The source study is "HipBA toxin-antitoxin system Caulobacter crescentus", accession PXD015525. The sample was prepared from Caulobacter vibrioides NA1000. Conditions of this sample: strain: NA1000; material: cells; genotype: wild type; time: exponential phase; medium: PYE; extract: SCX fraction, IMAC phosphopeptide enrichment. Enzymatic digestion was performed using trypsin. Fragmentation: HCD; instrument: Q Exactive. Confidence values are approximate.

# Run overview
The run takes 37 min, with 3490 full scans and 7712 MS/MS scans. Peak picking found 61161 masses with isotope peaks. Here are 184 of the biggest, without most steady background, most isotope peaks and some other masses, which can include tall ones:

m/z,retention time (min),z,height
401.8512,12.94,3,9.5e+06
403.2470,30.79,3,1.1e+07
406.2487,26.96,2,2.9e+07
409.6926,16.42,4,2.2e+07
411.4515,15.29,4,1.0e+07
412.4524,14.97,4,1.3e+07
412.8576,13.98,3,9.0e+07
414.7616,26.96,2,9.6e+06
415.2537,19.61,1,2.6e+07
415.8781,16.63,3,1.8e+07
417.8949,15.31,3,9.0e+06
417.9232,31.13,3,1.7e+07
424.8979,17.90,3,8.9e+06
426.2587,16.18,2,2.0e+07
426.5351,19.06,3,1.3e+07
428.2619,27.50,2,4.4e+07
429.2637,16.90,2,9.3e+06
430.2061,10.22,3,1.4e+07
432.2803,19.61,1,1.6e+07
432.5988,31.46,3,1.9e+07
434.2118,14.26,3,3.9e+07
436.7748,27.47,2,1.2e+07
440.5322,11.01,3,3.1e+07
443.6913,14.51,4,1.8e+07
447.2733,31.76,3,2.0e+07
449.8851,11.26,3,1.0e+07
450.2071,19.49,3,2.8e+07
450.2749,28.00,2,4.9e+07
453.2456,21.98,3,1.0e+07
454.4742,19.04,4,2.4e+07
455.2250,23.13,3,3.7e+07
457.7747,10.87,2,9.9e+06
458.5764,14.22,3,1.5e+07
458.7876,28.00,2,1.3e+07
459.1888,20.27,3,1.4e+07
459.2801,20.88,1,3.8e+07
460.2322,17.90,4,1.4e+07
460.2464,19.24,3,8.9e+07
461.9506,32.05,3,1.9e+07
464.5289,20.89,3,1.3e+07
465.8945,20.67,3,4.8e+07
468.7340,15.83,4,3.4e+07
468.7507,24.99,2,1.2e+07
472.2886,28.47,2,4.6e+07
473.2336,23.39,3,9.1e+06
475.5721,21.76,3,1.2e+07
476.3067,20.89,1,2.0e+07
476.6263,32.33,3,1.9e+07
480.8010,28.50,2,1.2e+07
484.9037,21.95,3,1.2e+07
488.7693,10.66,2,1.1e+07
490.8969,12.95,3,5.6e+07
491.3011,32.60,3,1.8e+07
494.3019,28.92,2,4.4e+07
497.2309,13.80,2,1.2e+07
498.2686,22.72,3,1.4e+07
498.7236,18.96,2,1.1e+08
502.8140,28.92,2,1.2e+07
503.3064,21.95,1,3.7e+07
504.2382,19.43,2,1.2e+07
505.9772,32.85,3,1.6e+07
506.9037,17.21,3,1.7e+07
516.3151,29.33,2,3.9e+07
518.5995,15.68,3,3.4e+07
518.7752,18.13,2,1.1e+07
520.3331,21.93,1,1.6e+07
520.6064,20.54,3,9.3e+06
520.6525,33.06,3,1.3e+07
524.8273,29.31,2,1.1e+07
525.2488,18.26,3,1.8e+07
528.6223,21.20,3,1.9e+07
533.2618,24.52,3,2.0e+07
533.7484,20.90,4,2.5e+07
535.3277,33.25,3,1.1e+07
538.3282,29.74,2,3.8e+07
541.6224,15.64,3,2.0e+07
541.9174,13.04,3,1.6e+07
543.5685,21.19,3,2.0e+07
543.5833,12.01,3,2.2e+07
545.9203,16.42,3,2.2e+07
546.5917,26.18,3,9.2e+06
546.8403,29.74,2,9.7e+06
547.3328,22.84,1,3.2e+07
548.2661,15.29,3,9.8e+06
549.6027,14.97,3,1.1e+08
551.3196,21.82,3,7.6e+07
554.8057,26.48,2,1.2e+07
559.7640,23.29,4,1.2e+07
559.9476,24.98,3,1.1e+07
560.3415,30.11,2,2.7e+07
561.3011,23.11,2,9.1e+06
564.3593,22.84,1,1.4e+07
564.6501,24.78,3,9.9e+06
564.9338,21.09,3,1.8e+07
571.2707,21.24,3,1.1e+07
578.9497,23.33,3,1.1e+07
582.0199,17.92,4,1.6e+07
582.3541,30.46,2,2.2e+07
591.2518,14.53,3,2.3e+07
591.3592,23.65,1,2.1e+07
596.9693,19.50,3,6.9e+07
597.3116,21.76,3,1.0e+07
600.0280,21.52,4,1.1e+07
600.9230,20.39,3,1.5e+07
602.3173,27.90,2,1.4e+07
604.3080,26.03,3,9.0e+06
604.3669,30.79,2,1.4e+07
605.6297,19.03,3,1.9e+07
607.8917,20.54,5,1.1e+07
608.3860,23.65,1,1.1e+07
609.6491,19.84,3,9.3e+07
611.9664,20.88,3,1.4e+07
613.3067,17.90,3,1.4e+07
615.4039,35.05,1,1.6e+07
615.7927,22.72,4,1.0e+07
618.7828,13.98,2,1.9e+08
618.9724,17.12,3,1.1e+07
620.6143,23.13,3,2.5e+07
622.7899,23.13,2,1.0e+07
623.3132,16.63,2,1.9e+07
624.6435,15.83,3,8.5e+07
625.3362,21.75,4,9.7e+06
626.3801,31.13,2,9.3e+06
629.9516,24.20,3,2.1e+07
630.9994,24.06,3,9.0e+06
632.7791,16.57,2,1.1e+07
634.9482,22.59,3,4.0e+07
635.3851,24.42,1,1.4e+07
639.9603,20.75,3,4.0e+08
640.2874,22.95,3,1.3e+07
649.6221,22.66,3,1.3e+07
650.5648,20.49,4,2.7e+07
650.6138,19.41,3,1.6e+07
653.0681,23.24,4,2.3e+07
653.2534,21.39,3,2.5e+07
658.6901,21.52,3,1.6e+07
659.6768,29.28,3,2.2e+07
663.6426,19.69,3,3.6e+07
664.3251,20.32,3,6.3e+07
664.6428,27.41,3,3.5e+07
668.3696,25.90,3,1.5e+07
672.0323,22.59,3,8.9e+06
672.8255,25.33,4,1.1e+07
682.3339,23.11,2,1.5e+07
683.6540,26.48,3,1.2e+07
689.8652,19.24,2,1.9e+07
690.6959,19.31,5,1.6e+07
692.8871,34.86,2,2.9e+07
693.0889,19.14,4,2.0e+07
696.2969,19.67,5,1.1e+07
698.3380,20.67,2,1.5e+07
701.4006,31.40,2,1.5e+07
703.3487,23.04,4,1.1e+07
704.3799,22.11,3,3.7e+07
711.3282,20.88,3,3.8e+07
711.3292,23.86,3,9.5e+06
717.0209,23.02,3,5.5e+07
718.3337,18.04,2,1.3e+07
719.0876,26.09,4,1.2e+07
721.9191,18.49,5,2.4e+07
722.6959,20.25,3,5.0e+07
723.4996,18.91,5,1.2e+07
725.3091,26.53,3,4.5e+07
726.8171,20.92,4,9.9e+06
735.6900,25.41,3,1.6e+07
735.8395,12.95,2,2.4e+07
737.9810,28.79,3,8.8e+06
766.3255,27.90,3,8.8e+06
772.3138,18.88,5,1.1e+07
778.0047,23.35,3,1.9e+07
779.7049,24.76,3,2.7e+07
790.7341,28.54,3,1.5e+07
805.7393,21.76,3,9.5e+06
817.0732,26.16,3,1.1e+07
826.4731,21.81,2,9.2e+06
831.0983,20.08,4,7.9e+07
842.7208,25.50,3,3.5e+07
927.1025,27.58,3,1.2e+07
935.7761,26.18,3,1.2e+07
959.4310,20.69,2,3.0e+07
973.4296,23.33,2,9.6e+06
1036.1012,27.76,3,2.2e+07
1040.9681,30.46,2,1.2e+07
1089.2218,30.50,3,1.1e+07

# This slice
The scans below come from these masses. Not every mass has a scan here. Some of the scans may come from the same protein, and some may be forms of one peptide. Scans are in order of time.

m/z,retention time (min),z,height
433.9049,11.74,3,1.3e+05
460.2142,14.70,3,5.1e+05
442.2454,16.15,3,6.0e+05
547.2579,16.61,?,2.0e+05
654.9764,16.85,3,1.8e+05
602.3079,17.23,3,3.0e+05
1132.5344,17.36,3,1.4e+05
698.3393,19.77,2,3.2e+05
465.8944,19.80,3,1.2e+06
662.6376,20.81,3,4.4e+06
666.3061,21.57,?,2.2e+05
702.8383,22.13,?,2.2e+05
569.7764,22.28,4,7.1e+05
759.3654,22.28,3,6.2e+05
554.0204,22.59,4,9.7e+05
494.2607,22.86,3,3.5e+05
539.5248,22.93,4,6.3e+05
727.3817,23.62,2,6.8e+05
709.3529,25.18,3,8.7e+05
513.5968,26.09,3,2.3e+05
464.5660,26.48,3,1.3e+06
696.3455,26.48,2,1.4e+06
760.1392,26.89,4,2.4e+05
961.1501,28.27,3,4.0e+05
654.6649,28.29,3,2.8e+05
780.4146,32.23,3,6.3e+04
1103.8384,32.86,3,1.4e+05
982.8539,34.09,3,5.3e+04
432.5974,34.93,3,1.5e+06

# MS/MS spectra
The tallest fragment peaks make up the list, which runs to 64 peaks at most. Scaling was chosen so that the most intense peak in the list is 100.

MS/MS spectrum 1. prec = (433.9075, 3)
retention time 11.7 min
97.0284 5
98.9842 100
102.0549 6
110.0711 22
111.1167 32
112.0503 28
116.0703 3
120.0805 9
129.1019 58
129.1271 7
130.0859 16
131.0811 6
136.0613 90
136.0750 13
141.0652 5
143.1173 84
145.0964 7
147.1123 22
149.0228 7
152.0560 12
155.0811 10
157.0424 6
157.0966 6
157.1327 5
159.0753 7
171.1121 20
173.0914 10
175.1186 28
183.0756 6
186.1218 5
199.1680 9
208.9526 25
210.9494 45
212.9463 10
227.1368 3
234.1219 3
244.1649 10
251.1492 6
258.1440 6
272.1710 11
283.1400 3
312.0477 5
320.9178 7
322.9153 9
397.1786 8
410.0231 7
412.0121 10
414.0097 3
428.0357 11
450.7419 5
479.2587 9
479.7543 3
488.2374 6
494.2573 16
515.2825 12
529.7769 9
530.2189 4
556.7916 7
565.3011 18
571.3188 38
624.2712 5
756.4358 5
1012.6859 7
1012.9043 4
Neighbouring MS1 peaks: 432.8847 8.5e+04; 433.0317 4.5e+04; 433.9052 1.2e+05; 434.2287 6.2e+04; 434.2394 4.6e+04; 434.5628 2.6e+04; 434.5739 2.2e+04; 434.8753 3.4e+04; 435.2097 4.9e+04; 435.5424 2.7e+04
Rank 1: GIATSNGKPAVER
Confidence: 0.99
Source protein: Phosphatase/phosphohexomutase family protein (CCNA_02181, A0A0H3C8E9)
Fragment matches:
m/z 102.0549: immonium E
m/z 143.1173: a2
m/z 171.1121: b2
m/z 175.1186: y1
m/z 479.2587: y9 2+
m/z 529.7769: y10 2+
m/z 556.7916: y11-NH3 2+
m/z 565.3011: y11 2+
m/z 571.3188: y5
m/z 756.4358: y7

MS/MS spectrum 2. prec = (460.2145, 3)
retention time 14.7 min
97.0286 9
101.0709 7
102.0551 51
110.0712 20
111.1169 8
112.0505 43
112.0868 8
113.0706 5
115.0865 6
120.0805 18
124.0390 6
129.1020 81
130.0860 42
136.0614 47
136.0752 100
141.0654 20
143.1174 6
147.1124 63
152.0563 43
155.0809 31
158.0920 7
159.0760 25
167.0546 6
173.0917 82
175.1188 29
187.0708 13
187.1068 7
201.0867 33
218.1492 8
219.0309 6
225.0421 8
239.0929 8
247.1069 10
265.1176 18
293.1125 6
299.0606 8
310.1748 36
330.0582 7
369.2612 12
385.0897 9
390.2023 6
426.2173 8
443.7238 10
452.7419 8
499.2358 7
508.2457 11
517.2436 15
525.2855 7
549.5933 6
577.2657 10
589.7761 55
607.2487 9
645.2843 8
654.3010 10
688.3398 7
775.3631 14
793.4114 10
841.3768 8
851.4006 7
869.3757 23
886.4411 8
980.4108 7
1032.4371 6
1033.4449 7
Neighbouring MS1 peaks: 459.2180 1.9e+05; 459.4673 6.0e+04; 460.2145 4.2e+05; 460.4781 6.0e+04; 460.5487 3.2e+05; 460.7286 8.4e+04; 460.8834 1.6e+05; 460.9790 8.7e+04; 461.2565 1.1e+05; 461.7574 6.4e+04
Rank 1: AEYEQRYEYK
Confidence: 0.99
Source protein: Signal peptide peptidase A (sppA, A0A0H3C8B4)
Fragment matches:
m/z 101.0709: immonium Q
m/z 102.0551: immonium E
m/z 112.0868: immonium R-NH3
m/z 129.1020: y1-H2O
m/z 130.0860: y1-NH3
m/z 136.0752: immonium Y
m/z 147.1124: y1
m/z 173.0917: a2
m/z 201.0867: b2
m/z 310.1748: y2
m/z 443.7238: y6 2+
m/z 499.2358: y7-H2O 2+
m/z 508.2457: y7 2+
m/z 589.7761: y8 2+
m/z 654.3010: y9 2+
m/z 886.4411: y6

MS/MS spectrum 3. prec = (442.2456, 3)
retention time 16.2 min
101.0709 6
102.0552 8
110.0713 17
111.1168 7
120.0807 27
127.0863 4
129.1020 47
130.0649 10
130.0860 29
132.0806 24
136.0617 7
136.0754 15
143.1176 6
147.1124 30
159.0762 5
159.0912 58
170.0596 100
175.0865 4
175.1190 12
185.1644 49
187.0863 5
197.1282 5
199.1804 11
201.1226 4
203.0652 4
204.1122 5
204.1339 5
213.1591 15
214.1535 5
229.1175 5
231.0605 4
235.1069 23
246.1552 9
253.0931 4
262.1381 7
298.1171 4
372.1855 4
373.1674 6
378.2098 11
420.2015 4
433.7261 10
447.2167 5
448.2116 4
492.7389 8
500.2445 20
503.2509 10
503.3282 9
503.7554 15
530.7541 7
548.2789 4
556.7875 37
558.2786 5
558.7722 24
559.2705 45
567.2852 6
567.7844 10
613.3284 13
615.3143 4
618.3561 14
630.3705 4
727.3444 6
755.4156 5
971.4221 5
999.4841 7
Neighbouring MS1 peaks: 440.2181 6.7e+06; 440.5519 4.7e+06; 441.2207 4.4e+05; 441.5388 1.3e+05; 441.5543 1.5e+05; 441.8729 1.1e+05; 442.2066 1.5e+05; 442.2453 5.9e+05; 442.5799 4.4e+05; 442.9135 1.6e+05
Rank 1: VLIDEHDISRK
Confidence: 0.99
Source protein: Putative pre-16S rRNA nuclease (CCNA_02521, B8GZJ7)
Fragment matches:
m/z 102.0552: immonium E
m/z 110.0713: immonium H
m/z 129.1020: y1-H2O
m/z 130.0860: y1-NH3
m/z 147.1124: y1
m/z 185.1644: a2
m/z 213.1591: b2
m/z 378.2098: y6 2+
m/z 433.7261: y7-H2O 2+
m/z 500.2445: y8 2+
m/z 503.3282: y4
m/z 548.2789: y9-NH3 2+
m/z 556.7875: y9 2+
m/z 613.3284: y10 2+
m/z 618.3561: y5
m/z 755.4156: y6
m/z 999.4841: y8

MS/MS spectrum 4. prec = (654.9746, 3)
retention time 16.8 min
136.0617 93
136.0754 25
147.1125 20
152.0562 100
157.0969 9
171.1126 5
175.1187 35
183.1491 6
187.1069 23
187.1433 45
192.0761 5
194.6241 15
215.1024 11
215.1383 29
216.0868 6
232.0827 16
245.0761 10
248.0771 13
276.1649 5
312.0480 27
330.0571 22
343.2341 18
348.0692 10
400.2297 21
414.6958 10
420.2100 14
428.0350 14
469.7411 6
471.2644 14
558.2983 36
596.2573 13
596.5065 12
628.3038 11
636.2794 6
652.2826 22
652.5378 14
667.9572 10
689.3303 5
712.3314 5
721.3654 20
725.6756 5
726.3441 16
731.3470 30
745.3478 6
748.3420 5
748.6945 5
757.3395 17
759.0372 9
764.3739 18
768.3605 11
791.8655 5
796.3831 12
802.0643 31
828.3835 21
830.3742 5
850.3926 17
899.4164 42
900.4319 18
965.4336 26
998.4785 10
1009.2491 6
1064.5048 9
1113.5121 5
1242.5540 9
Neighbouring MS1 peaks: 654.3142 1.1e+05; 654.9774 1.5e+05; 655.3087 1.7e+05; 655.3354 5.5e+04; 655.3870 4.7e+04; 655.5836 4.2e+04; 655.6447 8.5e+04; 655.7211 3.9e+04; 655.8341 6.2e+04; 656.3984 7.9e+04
Rank 1: AIRDGDEAAVDEYSAPQR
Confidence: 0.99
Source protein: DUF2336 domain-containing protein (CCNA_00997, A0A0H3C584)
Fragment matches:
m/z 136.0754: immonium Y
m/z 175.1187: y1
m/z 400.2297: y3
m/z 414.6958: b8 2+
m/z 471.2644: y4
m/z 558.2983: y5
m/z 628.3038: b6
m/z 721.3654: y6
m/z 757.3395: b7
m/z 828.3835: b8
m/z 850.3926: y7
m/z 899.4164: b9
m/z 965.4336: y8
m/z 998.4785: b10
m/z 1064.5048: y9
m/z 1113.5121: b11
m/z 1242.5540: b12

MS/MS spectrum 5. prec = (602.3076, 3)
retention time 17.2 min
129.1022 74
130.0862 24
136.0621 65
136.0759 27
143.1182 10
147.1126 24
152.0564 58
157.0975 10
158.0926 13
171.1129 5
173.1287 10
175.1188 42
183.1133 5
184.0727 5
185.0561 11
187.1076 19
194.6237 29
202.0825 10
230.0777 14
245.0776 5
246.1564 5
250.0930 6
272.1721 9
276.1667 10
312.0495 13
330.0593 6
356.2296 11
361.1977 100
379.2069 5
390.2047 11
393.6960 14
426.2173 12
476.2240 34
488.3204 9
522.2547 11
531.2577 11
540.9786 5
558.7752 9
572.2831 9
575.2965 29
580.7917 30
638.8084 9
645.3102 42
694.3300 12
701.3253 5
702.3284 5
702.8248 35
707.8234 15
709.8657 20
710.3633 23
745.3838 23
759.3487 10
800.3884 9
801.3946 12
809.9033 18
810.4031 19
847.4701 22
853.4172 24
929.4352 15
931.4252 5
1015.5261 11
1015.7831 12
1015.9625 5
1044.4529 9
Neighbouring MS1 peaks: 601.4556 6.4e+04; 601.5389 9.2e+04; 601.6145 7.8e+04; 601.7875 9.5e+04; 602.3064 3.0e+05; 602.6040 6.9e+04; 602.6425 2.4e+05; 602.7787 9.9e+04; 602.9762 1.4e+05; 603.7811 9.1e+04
Rank 1: VSEASAEVERSGDIVTR
Confidence: 0.90
Source protein: Methyl-accepting chemotaxis protein (CCNA_02402, A0A0H3CAJ9)
Fragment matches:
m/z 158.0926: y1-NH3
m/z 175.1188: y1
m/z 187.1076: b2
m/z 276.1667: y2
m/z 488.3204: y4
m/z 709.8657: y13 2+
m/z 710.3633: y13 2+ iso1
m/z 745.3838: y14 2+
m/z 801.3946: y15-NH3 2+
m/z 809.9033: y15 2+
m/z 810.4031: y15 2+ iso1
m/z 853.4172: y16 2+

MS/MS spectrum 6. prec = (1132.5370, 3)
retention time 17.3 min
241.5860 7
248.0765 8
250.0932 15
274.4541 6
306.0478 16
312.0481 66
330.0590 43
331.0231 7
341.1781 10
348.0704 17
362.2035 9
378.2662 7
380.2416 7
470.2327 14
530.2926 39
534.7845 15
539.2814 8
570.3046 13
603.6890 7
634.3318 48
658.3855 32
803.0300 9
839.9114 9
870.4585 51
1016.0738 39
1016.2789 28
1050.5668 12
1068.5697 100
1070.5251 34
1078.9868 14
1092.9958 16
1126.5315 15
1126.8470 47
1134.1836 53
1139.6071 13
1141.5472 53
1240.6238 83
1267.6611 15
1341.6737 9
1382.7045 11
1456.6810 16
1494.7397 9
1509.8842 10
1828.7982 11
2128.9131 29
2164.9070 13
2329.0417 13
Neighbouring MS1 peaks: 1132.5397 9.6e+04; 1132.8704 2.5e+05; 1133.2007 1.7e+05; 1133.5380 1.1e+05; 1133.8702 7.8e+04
Rank 1: no reliable match

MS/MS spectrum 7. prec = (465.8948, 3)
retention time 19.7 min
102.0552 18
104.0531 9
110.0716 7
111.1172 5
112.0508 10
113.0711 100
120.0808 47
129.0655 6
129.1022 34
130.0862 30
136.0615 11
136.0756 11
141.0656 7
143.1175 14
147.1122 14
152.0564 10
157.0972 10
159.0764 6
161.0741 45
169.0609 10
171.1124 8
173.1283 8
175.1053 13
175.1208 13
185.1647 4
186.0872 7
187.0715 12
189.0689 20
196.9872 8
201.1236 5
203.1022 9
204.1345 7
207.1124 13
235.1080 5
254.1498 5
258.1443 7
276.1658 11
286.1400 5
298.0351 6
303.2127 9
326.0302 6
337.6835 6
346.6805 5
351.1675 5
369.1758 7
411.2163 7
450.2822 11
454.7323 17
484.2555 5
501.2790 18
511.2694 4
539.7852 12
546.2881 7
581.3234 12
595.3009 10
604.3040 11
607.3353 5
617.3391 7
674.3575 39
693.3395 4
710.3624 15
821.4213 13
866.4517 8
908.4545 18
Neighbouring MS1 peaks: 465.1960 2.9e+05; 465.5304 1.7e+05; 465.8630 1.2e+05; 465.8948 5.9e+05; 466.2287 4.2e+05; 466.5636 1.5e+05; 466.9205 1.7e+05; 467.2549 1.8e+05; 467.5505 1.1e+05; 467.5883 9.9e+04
Rank 1: GMEGLSFGANERK
Confidence: 0.99
Source protein: Acyl-CoA dehydrogenase, short-chain specific (CCNA_01412, A0A0H3C6G8)
Fragment matches:
m/z 102.0552: immonium E
m/z 104.0531: immonium M
m/z 120.0808: immonium F
m/z 129.1022: y1-H2O
m/z 130.0862: y1-NH3
m/z 147.1122: y1
m/z 161.0741: a2
m/z 189.0689: b2
m/z 258.1443: int(GLS)
m/z 303.2127: y2
m/z 337.6835: y6 2+
m/z 411.2163: y7 2+
m/z 454.7323: y8 2+
m/z 511.2694: y9 2+
m/z 539.7852: y10 2+
m/z 595.3009: y11-H2O 2+
m/z 604.3040: y11 2+
m/z 617.3391: y5
m/z 674.3575: y6
m/z 821.4213: y7
m/z 908.4545: y8

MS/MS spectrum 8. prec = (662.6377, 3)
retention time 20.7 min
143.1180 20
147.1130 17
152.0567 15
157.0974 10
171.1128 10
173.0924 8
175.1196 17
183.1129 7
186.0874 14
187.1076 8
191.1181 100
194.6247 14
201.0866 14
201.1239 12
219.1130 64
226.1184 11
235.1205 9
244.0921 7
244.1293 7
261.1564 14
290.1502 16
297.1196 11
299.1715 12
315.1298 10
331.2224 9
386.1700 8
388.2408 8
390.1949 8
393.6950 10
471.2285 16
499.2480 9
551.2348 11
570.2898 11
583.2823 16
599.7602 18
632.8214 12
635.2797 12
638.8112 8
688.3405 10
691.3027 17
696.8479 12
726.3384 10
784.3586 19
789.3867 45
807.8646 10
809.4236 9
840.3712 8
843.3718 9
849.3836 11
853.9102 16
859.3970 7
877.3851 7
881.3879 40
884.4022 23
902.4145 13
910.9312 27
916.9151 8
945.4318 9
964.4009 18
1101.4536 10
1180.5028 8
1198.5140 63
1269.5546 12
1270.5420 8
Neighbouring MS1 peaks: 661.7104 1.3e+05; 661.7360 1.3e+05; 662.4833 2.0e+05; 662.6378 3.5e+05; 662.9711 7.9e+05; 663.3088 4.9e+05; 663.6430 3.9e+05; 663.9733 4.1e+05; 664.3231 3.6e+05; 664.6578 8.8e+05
Rank 1: AFAEGQLAPHSADWDENK
Confidence: 0.99
Source protein: Acyl-CoA dehydrogenase, short-chain specific (CCNA_01412, A0A0H3C6G8)
Fragment matches:
m/z 147.1130: y1
m/z 173.0924: int(AE-CO)
m/z 186.0874: int(GQ)
m/z 191.1181: a2
m/z 201.0866: int(AE)
m/z 219.1130: b2
m/z 235.1205: int(PH)
m/z 244.0921: int(EN)
m/z 244.1293: y2-NH3
m/z 261.1564: y2
m/z 290.1502: b3
m/z 297.1196: int(EGQ-H2O)
m/z 299.1715: int(GQL)
m/z 315.1298: int(EGQ)
m/z 386.1700: int(AEGQ)
m/z 390.1949: y3
m/z 551.2348: y9 2+
m/z 599.7602: y10 2+
m/z 635.2797: y11 2+
m/z 691.3027: y5
m/z 784.3586: y14 2+
m/z 840.3712: y15-NH3 2+
m/z 884.4022: y16 2+
m/z 964.4009: y8
m/z 1101.4536: y9
m/z 1180.5028: y10-H2O
m/z 1198.5140: y10
m/z 1269.5546: y11

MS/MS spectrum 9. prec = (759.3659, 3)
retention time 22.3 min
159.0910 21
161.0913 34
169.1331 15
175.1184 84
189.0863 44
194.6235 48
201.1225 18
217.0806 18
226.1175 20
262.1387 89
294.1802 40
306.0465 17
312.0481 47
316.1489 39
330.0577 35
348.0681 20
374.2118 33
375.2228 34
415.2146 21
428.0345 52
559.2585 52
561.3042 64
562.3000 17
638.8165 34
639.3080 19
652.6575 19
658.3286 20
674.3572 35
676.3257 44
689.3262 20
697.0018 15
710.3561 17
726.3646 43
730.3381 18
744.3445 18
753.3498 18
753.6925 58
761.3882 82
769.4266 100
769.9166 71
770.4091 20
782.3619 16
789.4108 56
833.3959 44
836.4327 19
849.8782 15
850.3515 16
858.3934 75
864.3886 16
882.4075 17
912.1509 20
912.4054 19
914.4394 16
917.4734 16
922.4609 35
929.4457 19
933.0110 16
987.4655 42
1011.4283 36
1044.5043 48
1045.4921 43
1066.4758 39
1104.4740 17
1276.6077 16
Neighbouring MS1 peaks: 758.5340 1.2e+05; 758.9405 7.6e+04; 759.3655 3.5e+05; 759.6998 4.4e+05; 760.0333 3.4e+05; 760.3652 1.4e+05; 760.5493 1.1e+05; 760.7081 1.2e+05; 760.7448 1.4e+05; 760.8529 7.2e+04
Rank 1: STDEGDRKLDNQQLDWLDK
Confidence: 0.99
Source protein: Phosphate transport system permease protein PstA (pstA, A0A0H3C480)
Fragment matches:
m/z 159.0910: immonium W
m/z 161.0913: a2
m/z 189.0863: b2
m/z 262.1387: y2
m/z 375.2228: y3
m/z 559.2585: b10 2+
m/z 561.3042: y4
m/z 658.3286: y5-H2O
m/z 676.3257: y5
m/z 744.3445: b13 2+
m/z 753.3498: parent-H2O 3+
m/z 753.6925: parent-NH3 3+
m/z 789.4108: y6
m/z 836.4327: y13 2+
m/z 849.8782: b15-NH3 2+
m/z 858.3934: b15 2+
m/z 917.4734: y7
m/z 922.4609: y15 2+
m/z 1044.5043: y17 2+

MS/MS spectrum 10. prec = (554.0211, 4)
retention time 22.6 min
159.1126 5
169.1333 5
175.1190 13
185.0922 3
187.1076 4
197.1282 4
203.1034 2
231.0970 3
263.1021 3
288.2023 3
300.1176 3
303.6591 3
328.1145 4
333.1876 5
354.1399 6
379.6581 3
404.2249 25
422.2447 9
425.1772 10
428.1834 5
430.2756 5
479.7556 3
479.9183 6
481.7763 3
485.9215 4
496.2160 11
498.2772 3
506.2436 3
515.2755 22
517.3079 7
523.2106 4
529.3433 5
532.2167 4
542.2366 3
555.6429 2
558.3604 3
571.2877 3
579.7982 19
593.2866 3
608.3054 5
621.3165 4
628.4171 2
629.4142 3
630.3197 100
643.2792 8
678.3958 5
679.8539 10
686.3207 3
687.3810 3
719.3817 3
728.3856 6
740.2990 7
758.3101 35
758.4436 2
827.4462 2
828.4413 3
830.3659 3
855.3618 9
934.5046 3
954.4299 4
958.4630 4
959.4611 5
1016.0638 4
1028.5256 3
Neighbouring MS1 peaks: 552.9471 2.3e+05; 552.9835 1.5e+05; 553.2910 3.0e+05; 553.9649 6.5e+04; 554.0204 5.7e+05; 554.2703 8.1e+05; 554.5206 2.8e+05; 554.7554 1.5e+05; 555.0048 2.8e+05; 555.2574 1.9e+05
Rank 1: DTHAAFDPVTEADRGAEAAIR
Confidence: 0.99
Source protein: Histidinol-phosphatase (CCNA_02335, A0A0H3CA67)
Fragment matches:
m/z 169.1333: int(PV-CO)
m/z 175.1190: y1
m/z 197.1282: int(PV)
m/z 203.1034: int(TE-CO)
m/z 231.0970: int(TE)
m/z 263.1021: int(FD)
m/z 288.2023: y2
m/z 354.1399: b3
m/z 379.6581: b7 2+
m/z 422.2447: y8 2+
m/z 425.1772: b4
m/z 428.1834: b8 2+
m/z 430.2756: y4
m/z 479.7556: y9 2+
m/z 485.9215: y14 3+
m/z 496.2160: b5
m/z 515.2755: y10 2+
m/z 571.2877: y11-NH3 2+
m/z 579.7982: y11 2+
m/z 621.3165: y12-H2O 2+
m/z 630.3197: y12 2+
m/z 643.2792: b6
m/z 679.8539: y13 2+
m/z 687.3810: y7
m/z 719.3817: y14-H2O 2+
m/z 728.3856: y14 2+
m/z 740.2990: b7-H2O
m/z 758.3101: b7
m/z 855.3618: b8
m/z 954.4299: b9

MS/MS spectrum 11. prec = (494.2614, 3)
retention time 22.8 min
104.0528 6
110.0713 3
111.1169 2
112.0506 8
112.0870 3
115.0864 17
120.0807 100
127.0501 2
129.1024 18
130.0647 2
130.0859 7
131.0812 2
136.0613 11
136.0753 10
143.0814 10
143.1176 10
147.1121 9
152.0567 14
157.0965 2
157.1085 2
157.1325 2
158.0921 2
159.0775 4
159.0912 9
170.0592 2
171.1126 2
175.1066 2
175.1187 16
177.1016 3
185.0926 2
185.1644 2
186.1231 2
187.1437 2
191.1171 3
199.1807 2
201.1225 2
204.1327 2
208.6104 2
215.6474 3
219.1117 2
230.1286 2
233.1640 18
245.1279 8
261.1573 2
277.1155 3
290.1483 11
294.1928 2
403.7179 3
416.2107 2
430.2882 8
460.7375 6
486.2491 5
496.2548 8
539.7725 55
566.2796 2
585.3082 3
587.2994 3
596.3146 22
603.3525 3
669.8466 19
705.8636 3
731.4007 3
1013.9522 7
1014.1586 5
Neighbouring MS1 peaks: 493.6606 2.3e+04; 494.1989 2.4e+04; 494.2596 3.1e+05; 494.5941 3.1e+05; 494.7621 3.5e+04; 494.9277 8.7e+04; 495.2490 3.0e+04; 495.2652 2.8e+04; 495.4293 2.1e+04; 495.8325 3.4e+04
Rank 1: AAFLSANGFGDVRR
Confidence: 0.99
Source protein: N-acetylmuramate/N-acetylglucosamine kinase (amgK, Q9A2M2)
Fragment matches:
m/z 112.0870: immonium R-NH3
m/z 115.0864: a2
m/z 120.0807: immonium F
m/z 131.0812: int(SA-CO)
m/z 143.0814: b2
m/z 157.1085: y1-H2O
m/z 158.0921: y1-NH3
m/z 159.0775: int(SA)
m/z 175.1187: y1
m/z 191.1171: int(AF-CO)
m/z 201.1225: int(LS)
m/z 215.6474: y3 2+
m/z 219.1117: int(AF)
m/z 233.1640: int(FL-CO)
m/z 261.1573: int(FL)
m/z 290.1483: b3
m/z 403.7179: y7 2+
m/z 430.2882: y3
m/z 460.7375: y8 2+
m/z 496.2548: y9 2+
m/z 539.7725: y10 2+
m/z 585.3082: y5-NH3
m/z 596.3146: y11 2+
m/z 669.8466: y12 2+
m/z 731.4007: y6-H2O

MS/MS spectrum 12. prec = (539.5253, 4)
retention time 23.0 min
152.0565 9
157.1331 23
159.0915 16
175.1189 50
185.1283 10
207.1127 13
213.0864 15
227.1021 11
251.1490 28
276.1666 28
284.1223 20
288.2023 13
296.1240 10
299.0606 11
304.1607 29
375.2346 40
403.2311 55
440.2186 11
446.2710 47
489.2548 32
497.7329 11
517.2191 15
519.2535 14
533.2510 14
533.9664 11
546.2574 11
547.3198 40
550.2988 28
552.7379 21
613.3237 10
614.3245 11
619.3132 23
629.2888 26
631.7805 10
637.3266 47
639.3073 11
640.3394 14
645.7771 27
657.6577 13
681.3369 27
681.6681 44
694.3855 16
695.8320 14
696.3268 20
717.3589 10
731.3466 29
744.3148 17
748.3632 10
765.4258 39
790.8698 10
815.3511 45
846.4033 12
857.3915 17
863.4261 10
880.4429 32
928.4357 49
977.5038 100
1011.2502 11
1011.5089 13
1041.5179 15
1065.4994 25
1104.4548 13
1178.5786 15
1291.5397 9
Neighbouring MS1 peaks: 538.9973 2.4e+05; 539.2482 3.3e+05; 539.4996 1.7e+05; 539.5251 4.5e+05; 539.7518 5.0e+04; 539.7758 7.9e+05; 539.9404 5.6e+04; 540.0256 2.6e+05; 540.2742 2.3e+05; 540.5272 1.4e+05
Rank 1: IADERDLDLHPDAFTAVTR
Confidence: 0.98
Source protein: Bifunctional uridylyltransferase/uridylyl-removing enzyme (glnD, B8GWX0)
Fragment matches:
m/z 157.1331: a2
m/z 175.1189: y1
m/z 185.1283: b2
m/z 213.0864: int(PD)
m/z 251.1490: int(LH)
m/z 276.1666: y2
m/z 284.1223: int(PDA)
m/z 375.2346: y3
m/z 446.2710: y4
m/z 489.2548: y9 2+
m/z 547.3198: y5
m/z 614.3245: y11 2+
m/z 619.3132: y16 3+
m/z 657.6577: y17 3+
m/z 681.3369: y18 3+
m/z 681.6681: y18 3+ iso1
m/z 694.3855: y6
m/z 695.8320: b12 2+
m/z 731.3466: b13 2+
m/z 765.4258: y7
m/z 846.4033: b15-H2O 2+
m/z 863.4261: y8-NH3
m/z 880.4429: y8
m/z 928.4357: b8
m/z 977.5038: y9
m/z 1041.5179: b9
m/z 1178.5786: b10

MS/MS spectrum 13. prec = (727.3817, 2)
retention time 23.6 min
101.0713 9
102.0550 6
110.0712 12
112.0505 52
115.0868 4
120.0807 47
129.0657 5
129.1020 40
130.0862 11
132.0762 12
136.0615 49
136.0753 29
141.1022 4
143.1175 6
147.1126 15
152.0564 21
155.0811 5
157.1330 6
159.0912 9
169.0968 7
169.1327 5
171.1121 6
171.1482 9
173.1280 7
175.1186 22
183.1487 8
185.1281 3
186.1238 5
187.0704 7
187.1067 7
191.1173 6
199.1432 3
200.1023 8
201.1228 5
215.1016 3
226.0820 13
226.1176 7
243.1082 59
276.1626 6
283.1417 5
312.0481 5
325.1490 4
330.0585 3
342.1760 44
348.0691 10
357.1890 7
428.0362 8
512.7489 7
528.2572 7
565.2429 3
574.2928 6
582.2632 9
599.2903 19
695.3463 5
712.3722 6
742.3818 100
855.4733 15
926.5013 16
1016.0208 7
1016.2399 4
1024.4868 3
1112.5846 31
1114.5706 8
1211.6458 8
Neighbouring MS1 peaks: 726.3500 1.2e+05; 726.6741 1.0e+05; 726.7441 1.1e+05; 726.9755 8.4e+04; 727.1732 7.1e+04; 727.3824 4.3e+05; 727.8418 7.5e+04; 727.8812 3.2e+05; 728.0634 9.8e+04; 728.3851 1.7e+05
Rank 1: NQVWAIPAPTGGSR
Confidence: 0.99
Source protein: Aspartate--tRNA(Asp/Asn) ligase (aspS, Q9A734)
Fragment matches:
m/z 101.0713: immonium Q
m/z 141.1022: int(PA-CO)
m/z 157.1330: int(AI-CO)
m/z 159.0912: immonium W
m/z 169.0968: int(PA)
m/z 175.1186: y1
m/z 185.1281: int(AI)
m/z 226.0820: b2-NH3
m/z 243.1082: b2
m/z 325.1490: b3-NH3
m/z 342.1760: b3
m/z 357.1890: int(VWA)
m/z 528.2572: b4
m/z 574.2928: y6
m/z 582.2632: b5-NH3
m/z 599.2903: b5
m/z 695.3463: b6-NH3
m/z 712.3722: b6
m/z 742.3818: y8
m/z 855.4733: y9
m/z 926.5013: y10
m/z 1112.5846: y11
m/z 1211.6458: y12

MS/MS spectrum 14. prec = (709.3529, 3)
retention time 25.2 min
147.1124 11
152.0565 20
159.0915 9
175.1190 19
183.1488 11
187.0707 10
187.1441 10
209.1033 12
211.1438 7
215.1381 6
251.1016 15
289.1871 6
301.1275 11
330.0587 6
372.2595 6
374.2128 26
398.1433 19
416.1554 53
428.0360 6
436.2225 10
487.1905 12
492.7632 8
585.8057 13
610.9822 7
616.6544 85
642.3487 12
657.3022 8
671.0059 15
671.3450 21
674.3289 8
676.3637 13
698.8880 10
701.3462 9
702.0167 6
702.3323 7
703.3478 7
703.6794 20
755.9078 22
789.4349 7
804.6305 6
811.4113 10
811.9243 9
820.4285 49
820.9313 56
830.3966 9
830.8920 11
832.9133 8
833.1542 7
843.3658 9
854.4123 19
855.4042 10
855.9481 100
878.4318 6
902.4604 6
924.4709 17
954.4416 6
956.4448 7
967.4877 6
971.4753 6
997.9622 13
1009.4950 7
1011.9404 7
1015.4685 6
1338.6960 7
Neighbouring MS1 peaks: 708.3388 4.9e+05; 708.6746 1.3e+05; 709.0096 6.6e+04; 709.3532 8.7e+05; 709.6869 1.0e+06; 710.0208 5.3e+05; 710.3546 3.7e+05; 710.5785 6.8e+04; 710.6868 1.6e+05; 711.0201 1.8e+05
Rank 1: DYHAENLIWLPERDGAAR
Confidence: 0.99
Source protein: N-acetylmuramate/N-acetylglucosamine kinase (amgK, Q9A2M2)
Fragment matches:
m/z 159.0915: immonium W
m/z 175.1190: y1
m/z 183.1488: int(LP-CO)
m/z 209.1033: int(HA)
m/z 211.1438: int(LP)
m/z 251.1016: a2
m/z 301.1275: int(YH)
m/z 374.2128: y4
m/z 398.1433: b3-H2O
m/z 416.1554: b3
m/z 436.2225: y8 2+
m/z 487.1905: b4
m/z 492.7632: y9 2+
m/z 585.8057: y10 2+
m/z 616.6544: y16 3+
m/z 642.3487: y11 2+
m/z 671.0059: y17 3+
m/z 671.3450: y17 3+ iso1
m/z 698.8880: y12 2+
m/z 703.3478: parent-H2O 3+
m/z 703.6794: parent-NH3 3+
m/z 755.9078: y13 2+
m/z 811.9243: y14-NH3 2+
m/z 820.4285: y14 2+
m/z 820.9313: y14 2+ iso1
m/z 843.3658: b7
m/z 854.4123: y8-NH3
m/z 855.9481: y15 2+
m/z 924.4709: y16 2+
m/z 956.4448: b8
m/z 967.4877: y9-NH3

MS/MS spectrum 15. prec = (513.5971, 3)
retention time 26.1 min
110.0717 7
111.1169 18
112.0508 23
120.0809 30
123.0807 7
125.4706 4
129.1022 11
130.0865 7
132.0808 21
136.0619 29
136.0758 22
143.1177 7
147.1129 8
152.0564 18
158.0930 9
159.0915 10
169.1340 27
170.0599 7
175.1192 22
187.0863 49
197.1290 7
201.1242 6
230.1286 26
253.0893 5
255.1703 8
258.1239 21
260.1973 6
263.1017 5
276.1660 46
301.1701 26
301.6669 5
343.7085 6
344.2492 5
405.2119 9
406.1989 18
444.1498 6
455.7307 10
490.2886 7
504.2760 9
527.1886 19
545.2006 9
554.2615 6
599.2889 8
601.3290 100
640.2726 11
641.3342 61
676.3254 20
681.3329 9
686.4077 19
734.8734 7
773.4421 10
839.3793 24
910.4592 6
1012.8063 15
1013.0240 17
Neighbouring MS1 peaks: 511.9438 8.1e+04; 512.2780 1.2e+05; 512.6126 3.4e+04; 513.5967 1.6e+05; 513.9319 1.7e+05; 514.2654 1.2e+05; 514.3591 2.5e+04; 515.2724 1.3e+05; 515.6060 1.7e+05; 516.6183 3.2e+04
Rank 1: AWFDRYVPVETR
Confidence: 0.99
Source protein: N-acetylmuramate/N-acetylglucosamine kinase (amgK, Q9A2M2)
Fragment matches:
m/z 120.0809: immonium F
m/z 136.0758: immonium Y
m/z 158.0930: y1-NH3
m/z 159.0915: immonium W
m/z 169.1340: int(VP-CO)
m/z 175.1192: y1
m/z 197.1290: int(VP)
m/z 230.1286: a2
m/z 258.1239: b2
m/z 263.1017: int(FD)
m/z 276.1660: y2
m/z 301.1701: y5 2+
m/z 405.2119: y3
m/z 504.2760: y4
m/z 601.3290: y5
m/z 641.3342: y10 2+
m/z 676.3254: b5
m/z 839.3793: b6

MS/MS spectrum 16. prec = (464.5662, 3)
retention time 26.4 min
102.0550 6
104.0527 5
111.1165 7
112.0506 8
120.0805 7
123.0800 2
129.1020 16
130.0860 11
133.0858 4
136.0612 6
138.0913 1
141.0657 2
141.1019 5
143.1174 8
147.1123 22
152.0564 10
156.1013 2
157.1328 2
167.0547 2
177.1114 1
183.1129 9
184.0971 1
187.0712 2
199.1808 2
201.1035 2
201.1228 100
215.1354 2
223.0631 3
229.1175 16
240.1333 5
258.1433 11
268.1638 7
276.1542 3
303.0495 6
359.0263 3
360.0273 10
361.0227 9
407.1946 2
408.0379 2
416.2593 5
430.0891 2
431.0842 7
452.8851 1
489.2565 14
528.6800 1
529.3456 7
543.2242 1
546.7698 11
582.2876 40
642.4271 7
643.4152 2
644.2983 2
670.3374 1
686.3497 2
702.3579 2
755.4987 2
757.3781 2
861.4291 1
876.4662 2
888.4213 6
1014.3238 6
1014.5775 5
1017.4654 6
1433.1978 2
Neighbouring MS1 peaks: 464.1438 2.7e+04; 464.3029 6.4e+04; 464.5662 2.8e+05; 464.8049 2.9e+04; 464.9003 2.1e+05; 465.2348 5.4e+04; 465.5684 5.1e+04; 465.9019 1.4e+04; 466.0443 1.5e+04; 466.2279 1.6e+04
Rank 1: DLADTAREIMEK
Confidence: 0.99
Source protein: Phosphoglycerate kinase (pgk, B8H4J9)
Fragment matches:
m/z 102.0550: immonium E
m/z 104.0527: immonium M
m/z 129.1020: y1-H2O
m/z 130.0860: y1-NH3
m/z 147.1123: y1
m/z 187.0712: int(AD)
m/z 201.1228: a2
m/z 229.1175: b2
m/z 258.1433: y2-H2O
m/z 276.1542: y2
m/z 407.1946: y3
m/z 489.2565: y8 2+
m/z 546.7698: y9 2+
m/z 582.2876: y10 2+
m/z 876.4662: y7

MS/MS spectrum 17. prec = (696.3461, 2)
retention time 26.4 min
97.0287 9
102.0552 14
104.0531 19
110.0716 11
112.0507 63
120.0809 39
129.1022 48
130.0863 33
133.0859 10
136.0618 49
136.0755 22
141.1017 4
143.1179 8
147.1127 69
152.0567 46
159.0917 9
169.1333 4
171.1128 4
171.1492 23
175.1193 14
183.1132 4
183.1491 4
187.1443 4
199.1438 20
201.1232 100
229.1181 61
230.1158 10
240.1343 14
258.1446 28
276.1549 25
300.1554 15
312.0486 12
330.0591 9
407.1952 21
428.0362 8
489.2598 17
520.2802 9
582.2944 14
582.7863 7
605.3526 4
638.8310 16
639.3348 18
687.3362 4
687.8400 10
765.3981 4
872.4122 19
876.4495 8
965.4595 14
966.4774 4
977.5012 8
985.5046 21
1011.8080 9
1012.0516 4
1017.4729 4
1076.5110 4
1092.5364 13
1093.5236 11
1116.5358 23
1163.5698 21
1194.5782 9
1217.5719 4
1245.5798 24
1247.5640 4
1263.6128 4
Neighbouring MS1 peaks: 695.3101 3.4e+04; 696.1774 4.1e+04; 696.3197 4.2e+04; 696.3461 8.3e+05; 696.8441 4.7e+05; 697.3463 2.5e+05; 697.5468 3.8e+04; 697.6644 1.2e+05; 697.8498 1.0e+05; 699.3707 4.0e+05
The same neutral mass as scan 16, in a different charge state and at about the same time. The peaks in common include that scan's b2, y1, y2, y3, y8 2+ and y10 2+.
Rank 1: DLADTAREIMEK
Confidence: 0.99
Source protein: Phosphoglycerate kinase (pgk, B8H4J9)
Fragment matches:
m/z 102.0552: immonium E
m/z 104.0531: immonium M
m/z 129.1022: y1-H2O
m/z 130.0863: y1-NH3
m/z 147.1127: y1
m/z 201.1232: a2
m/z 229.1181: b2
m/z 258.1446: y2-H2O
m/z 276.1549: y2
m/z 300.1554: b3
m/z 407.1952: y3
m/z 489.2598: y8 2+
m/z 520.2802: y4
m/z 582.2944: y10 2+
m/z 638.8310: y11 2+
m/z 639.3348: y11 2+ iso1
m/z 687.3362: parent-H2O 2+
m/z 687.8400: parent-NH3 2+
m/z 872.4122: b8
m/z 977.5012: y8
m/z 985.5046: b9
m/z 1092.5364: y9
m/z 1116.5358: b10
m/z 1163.5698: y10
m/z 1245.5798: b11

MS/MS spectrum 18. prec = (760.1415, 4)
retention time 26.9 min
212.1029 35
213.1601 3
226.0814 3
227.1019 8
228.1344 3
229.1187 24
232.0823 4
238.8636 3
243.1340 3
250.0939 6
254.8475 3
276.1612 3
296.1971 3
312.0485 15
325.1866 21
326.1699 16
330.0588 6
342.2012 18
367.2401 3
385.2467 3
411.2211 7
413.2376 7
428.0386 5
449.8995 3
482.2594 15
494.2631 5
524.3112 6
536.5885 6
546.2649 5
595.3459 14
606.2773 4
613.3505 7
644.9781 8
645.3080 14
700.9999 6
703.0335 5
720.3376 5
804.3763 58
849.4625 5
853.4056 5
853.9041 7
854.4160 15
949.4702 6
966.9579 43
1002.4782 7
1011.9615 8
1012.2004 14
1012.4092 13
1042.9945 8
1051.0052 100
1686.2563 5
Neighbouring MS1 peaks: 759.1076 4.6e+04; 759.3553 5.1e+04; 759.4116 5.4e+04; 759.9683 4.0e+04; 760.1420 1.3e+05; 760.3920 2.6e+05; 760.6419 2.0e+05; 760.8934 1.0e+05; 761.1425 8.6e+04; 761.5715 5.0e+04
Rank 1: DLLASLPNIPAPEVPAGEDEHGNLEQRR
Confidence: 0.90
Source protein: Serine--tRNA ligase (serS, B8GX53)
Fragment matches:
m/z 212.1029: int(PN)
m/z 227.1019: int(PE)
m/z 228.1344: int(NI)
m/z 229.1187: b2
m/z 243.1340: int(LE)
m/z 325.1866: int(LPN)
m/z 326.1699: int(PEV)
m/z 342.2012: b3
m/z 413.2376: b4
m/z 482.2594: b5-H2O
m/z 494.2631: int(PAPEV)
m/z 536.5885: y14 3+
m/z 595.3459: b6-H2O
m/z 613.3505: b6
m/z 644.9781: y17 3+
m/z 645.3080: y17 3+ iso1
m/z 700.9999: y19 3+
m/z 720.3376: y12 2+
m/z 804.3763: y14 2+
m/z 853.9041: y15 2+
m/z 966.9579: y17 2+
m/z 1002.4782: y18 2+
m/z 1051.0052: y19 2+

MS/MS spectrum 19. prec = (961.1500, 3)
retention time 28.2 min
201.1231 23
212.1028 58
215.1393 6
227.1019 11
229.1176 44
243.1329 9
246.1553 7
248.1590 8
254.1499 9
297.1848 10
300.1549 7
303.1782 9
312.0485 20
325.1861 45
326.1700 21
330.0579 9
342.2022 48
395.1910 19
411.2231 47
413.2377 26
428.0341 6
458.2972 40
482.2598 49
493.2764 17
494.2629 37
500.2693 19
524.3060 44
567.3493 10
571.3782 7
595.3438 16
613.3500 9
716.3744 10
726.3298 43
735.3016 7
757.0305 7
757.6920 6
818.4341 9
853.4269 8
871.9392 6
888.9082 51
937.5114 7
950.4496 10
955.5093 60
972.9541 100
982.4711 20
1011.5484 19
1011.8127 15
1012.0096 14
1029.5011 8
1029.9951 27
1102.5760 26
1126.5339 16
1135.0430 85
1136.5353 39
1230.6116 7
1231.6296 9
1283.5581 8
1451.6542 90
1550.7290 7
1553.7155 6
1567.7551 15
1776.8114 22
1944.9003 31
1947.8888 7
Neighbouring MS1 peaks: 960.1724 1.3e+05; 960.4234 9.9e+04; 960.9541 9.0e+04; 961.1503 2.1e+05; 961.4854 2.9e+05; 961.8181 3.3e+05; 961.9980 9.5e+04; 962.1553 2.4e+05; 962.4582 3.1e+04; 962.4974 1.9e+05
Compared with scan 18, this peptide measures about 156.11 Da lighter. Recurring here: scan 18's b2, b3, b4 and b6. Shifted by that mass, divided by the ion's charge: scan 18's y14 2+ to 726.3298 (y13 2+ here), y17 2+ to 888.9082 (y16 2+ here), y19 2+ to 972.9541 (y18 2+ here).
Rank 1: DLLASLPNIPAPEVPAGEDEHGNLEQR
Confidence: 0.99
Source protein: Serine--tRNA ligase (serS, B8GX53)
Fragment matches:
m/z 201.1231: a2
m/z 212.1028: int(PN)
m/z 215.1393: int(LE-CO)
m/z 227.1019: int(PE)
m/z 229.1176: b2
m/z 243.1329: int(LE)
m/z 303.1782: y2
m/z 325.1861: int(LPN)
m/z 326.1700: int(PEV)
m/z 342.2022: b3
m/z 395.1910: int(PAPE)
m/z 413.2377: b4
m/z 482.2598: b5-H2O
m/z 493.2764: int(PNIPA)
m/z 494.2629: int(PAPEV)
m/z 500.2693: b5
m/z 595.3438: b6-H2O
m/z 613.3500: b6
m/z 716.3744: y6
m/z 726.3298: y13 2+
m/z 853.4269: y7
m/z 888.9082: y16 2+
m/z 972.9541: y18 2+
m/z 982.4711: y8
m/z 1029.5011: y19 2+
m/z 1126.5339: y21-NH3 2+
m/z 1135.0430: y21 2+
m/z 1283.5581: y11
m/z 1451.6542: y13
m/z 1550.7290: y14
m/z 1776.8114: y16
m/z 1944.9003: y18

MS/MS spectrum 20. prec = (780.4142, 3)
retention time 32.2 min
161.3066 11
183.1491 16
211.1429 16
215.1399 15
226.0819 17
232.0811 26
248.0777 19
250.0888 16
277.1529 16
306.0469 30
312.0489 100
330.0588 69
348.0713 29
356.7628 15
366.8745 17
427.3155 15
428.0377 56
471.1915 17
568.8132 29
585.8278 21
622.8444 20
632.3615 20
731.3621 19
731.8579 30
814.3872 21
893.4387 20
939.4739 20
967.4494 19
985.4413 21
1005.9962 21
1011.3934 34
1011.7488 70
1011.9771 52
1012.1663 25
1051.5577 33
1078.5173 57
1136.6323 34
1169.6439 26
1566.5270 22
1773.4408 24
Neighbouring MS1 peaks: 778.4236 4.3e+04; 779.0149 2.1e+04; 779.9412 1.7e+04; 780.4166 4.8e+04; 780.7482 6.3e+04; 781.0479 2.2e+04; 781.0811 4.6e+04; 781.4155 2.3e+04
Rank 1: VLRYDGSTWPLLTYDDLALK
Confidence: 0.55
Source protein: N-acetylmuramate/N-acetylglucosamine kinase (amgK, Q9A2M2), if the peptide is right
Fragment matches:
m/z 622.8444: y11-NH3 2+
m/z 939.4739: b16-H2O 2+
m/z 1051.5577: y9
m/z 1078.5173: b9

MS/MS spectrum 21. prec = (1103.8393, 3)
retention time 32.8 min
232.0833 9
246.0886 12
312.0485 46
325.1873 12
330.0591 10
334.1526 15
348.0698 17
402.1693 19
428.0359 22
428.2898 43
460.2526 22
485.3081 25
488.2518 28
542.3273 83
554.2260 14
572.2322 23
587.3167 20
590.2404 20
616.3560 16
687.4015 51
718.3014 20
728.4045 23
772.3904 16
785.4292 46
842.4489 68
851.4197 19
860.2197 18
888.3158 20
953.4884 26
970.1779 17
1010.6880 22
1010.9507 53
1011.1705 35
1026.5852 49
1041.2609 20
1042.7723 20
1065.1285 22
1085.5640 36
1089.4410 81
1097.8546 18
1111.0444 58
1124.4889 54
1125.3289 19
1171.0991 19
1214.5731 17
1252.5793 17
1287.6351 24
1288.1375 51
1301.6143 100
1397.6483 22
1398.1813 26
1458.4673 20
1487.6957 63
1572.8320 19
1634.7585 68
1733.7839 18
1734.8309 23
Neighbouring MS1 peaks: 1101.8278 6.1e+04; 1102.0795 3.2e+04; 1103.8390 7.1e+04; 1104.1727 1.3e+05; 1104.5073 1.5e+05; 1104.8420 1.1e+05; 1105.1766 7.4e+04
Rank 1: MNSWAQGEGQPGLGYVFWSEDQGGWGGPIAK
Confidence: 0.90
Source protein: Aspartate--tRNA(Asp/Asn) ligase (aspS, Q9A734)
Fragment matches:
m/z 246.0886: b2
m/z 325.1873: int(PGLG)
m/z 334.1526: int(FW)
m/z 428.2898: y4
m/z 485.3081: y5
m/z 488.2518: int(PGLGY)
m/z 542.3273: y6
m/z 572.2322: b5-H2O
m/z 587.3167: int(PGLGYV)
m/z 590.2404: b5
m/z 718.3014: b6
m/z 728.4045: y7
m/z 785.4292: y8
m/z 842.4489: y9
m/z 953.4884: y10-NH3
m/z 1089.4410: b10
m/z 1097.8546: parent-H2O 3+
m/z 1111.0444: y21 2+
m/z 1214.5731: y12
m/z 1301.6143: y13
m/z 1487.6957: y14
m/z 1634.7585: y15

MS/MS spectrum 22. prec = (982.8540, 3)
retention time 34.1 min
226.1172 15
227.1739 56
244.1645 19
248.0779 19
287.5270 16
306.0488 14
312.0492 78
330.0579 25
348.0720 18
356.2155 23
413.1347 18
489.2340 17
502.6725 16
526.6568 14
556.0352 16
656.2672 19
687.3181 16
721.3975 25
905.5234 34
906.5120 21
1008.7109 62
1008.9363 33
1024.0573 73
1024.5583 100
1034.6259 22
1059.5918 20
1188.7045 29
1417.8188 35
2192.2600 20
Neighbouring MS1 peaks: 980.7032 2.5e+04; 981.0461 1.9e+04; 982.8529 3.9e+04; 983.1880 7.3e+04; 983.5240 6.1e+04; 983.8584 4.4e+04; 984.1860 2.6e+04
Rank 1: LIEAGTDEAPLYDAAIDGLLAIHAAPTPK
Confidence: 0.90
Source protein: N-acetylmuramate/N-acetylglucosamine kinase (amgK, Q9A2M2)
Fragment matches:
m/z 227.1739: b2
m/z 244.1645: y2
m/z 356.2155: b3
m/z 489.2340: int(PLYD)
m/z 721.3975: y7
m/z 905.5234: y9
m/z 1024.0573: y20 2+
m/z 1024.5583: y20 2+ iso1
m/z 1059.5918: y21 2+
m/z 1188.7045: y12

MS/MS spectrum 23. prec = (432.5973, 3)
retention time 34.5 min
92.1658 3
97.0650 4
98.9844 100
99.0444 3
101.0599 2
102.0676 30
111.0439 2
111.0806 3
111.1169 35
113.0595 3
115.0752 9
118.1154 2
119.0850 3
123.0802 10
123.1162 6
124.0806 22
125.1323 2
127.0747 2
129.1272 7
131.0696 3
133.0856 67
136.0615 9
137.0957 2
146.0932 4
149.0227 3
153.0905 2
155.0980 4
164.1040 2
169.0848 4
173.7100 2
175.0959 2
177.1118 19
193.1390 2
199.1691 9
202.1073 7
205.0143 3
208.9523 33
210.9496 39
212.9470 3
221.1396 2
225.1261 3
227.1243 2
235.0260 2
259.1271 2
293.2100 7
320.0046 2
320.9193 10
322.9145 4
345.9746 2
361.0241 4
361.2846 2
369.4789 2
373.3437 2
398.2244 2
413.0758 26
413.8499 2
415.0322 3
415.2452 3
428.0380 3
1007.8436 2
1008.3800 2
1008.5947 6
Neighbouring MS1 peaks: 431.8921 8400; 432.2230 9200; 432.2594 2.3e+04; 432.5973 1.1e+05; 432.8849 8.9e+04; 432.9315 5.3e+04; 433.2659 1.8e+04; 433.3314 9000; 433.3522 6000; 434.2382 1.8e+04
Rank 1: unassigned

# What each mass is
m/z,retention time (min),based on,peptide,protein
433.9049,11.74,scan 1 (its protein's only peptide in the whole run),GIATSNGKPAVER,Phosphatase/phosphohexomutase family protein (A0A0H3C8E9) (rests on one peptide)
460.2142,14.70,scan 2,AEYEQRYEYK,sppA
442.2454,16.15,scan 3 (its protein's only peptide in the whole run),VLIDEHDISRK,CCNA_02521 (rests on one peptide)
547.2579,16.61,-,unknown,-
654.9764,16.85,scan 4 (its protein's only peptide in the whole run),AIRDGDEAAVDEYSAPQR,DUF2336 domain-containing protein (A0A0H3C584) (rests on one peptide)
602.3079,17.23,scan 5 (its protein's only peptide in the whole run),VSEASAEVERSGDIVTR,Methyl-accepting chemotaxis protein (A0A0H3CAJ9) (rests on one peptide)
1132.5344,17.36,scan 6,unknown,-
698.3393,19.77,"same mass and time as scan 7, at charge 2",GMEGLSFGANERK,"Acyl-CoA dehydrogenase, short-chain specific (A0A0H3C6G8)"
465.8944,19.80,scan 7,GMEGLSFGANERK,"Acyl-CoA dehydrogenase, short-chain specific (A0A0H3C6G8)"
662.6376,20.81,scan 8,AFAEGQLAPHSADWDENK,"Acyl-CoA dehydrogenase, short-chain specific (A0A0H3C6G8)"
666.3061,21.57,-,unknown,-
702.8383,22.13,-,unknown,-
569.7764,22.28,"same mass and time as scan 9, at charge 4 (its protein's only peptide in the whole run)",STDEGDRKLDNQQLDWLDK,pstA (rests on one peptide)
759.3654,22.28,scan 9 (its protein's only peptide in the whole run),STDEGDRKLDNQQLDWLDK,pstA (rests on one peptide)
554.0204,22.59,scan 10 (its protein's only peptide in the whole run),DTHAAFDPVTEADRGAEAAIR,Histidinol-phosphatase (A0A0H3CA67) (rests on one peptide)
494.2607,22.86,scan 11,AAFLSANGFGDVRR,amgK
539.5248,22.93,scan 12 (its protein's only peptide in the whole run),IADERDLDLHPDAFTAVTR,glnD (rests on one peptide)
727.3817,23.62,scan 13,NQVWAIPAPTGGSR,aspS
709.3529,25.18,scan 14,DYHAENLIWLPERDGAAR,amgK
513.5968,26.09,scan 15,AWFDRYVPVETR,amgK
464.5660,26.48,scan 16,DLADTAREIMEK,pgk
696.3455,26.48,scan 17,DLADTAREIMEK,pgk
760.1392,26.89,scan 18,DLLASLPNIPAPEVPAGEDEHGNLEQRR,serS
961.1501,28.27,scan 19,DLLASLPNIPAPEVPAGEDEHGNLEQR,serS
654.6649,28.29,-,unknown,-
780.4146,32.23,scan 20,VLRYDGSTWPLLTYDDLALK (uncertain),"amgK, if the peptide is right"
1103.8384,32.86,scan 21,MNSWAQGEGQPGLGYVFWSEDQGGWGGPIAK,aspS
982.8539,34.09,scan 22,LIEAGTDEAPLYDAAIDGLLAIHAAPTPK,amgK
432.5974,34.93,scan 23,"likely a PEG-type polymer or detergent, one of a series with steps of C2H4O",-

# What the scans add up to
- Scans 7 and 8: 2 peptides of Acyl-CoA dehydrogenase, short-chain specific (CCNA_01412, A0A0H3C6G8). These scans cover residues 20-37 and 189-201 of its 381 residues.
- Scans 11, 14, 15 and 22: 4 peptides of N-acetylmuramate/N-acetylglucosamine kinase (amgK, Q9A2M2). These scans cover residues 12-25, 129-157, 225-242 and 351-362 of its 363 residues. Scan 20 may belong here too.
- Scans 13 and 21: 2 peptides of Aspartate--tRNA(Asp/Asn) ligase (aspS, Q9A734). These scans cover residues 341-354 and 360-390 of its 609 residues.
- Scans 18 and 19: 2 peptides of Serine--tRNA ligase (serS, B8GX53). These scans cover residues 100-127 of its 482 residues.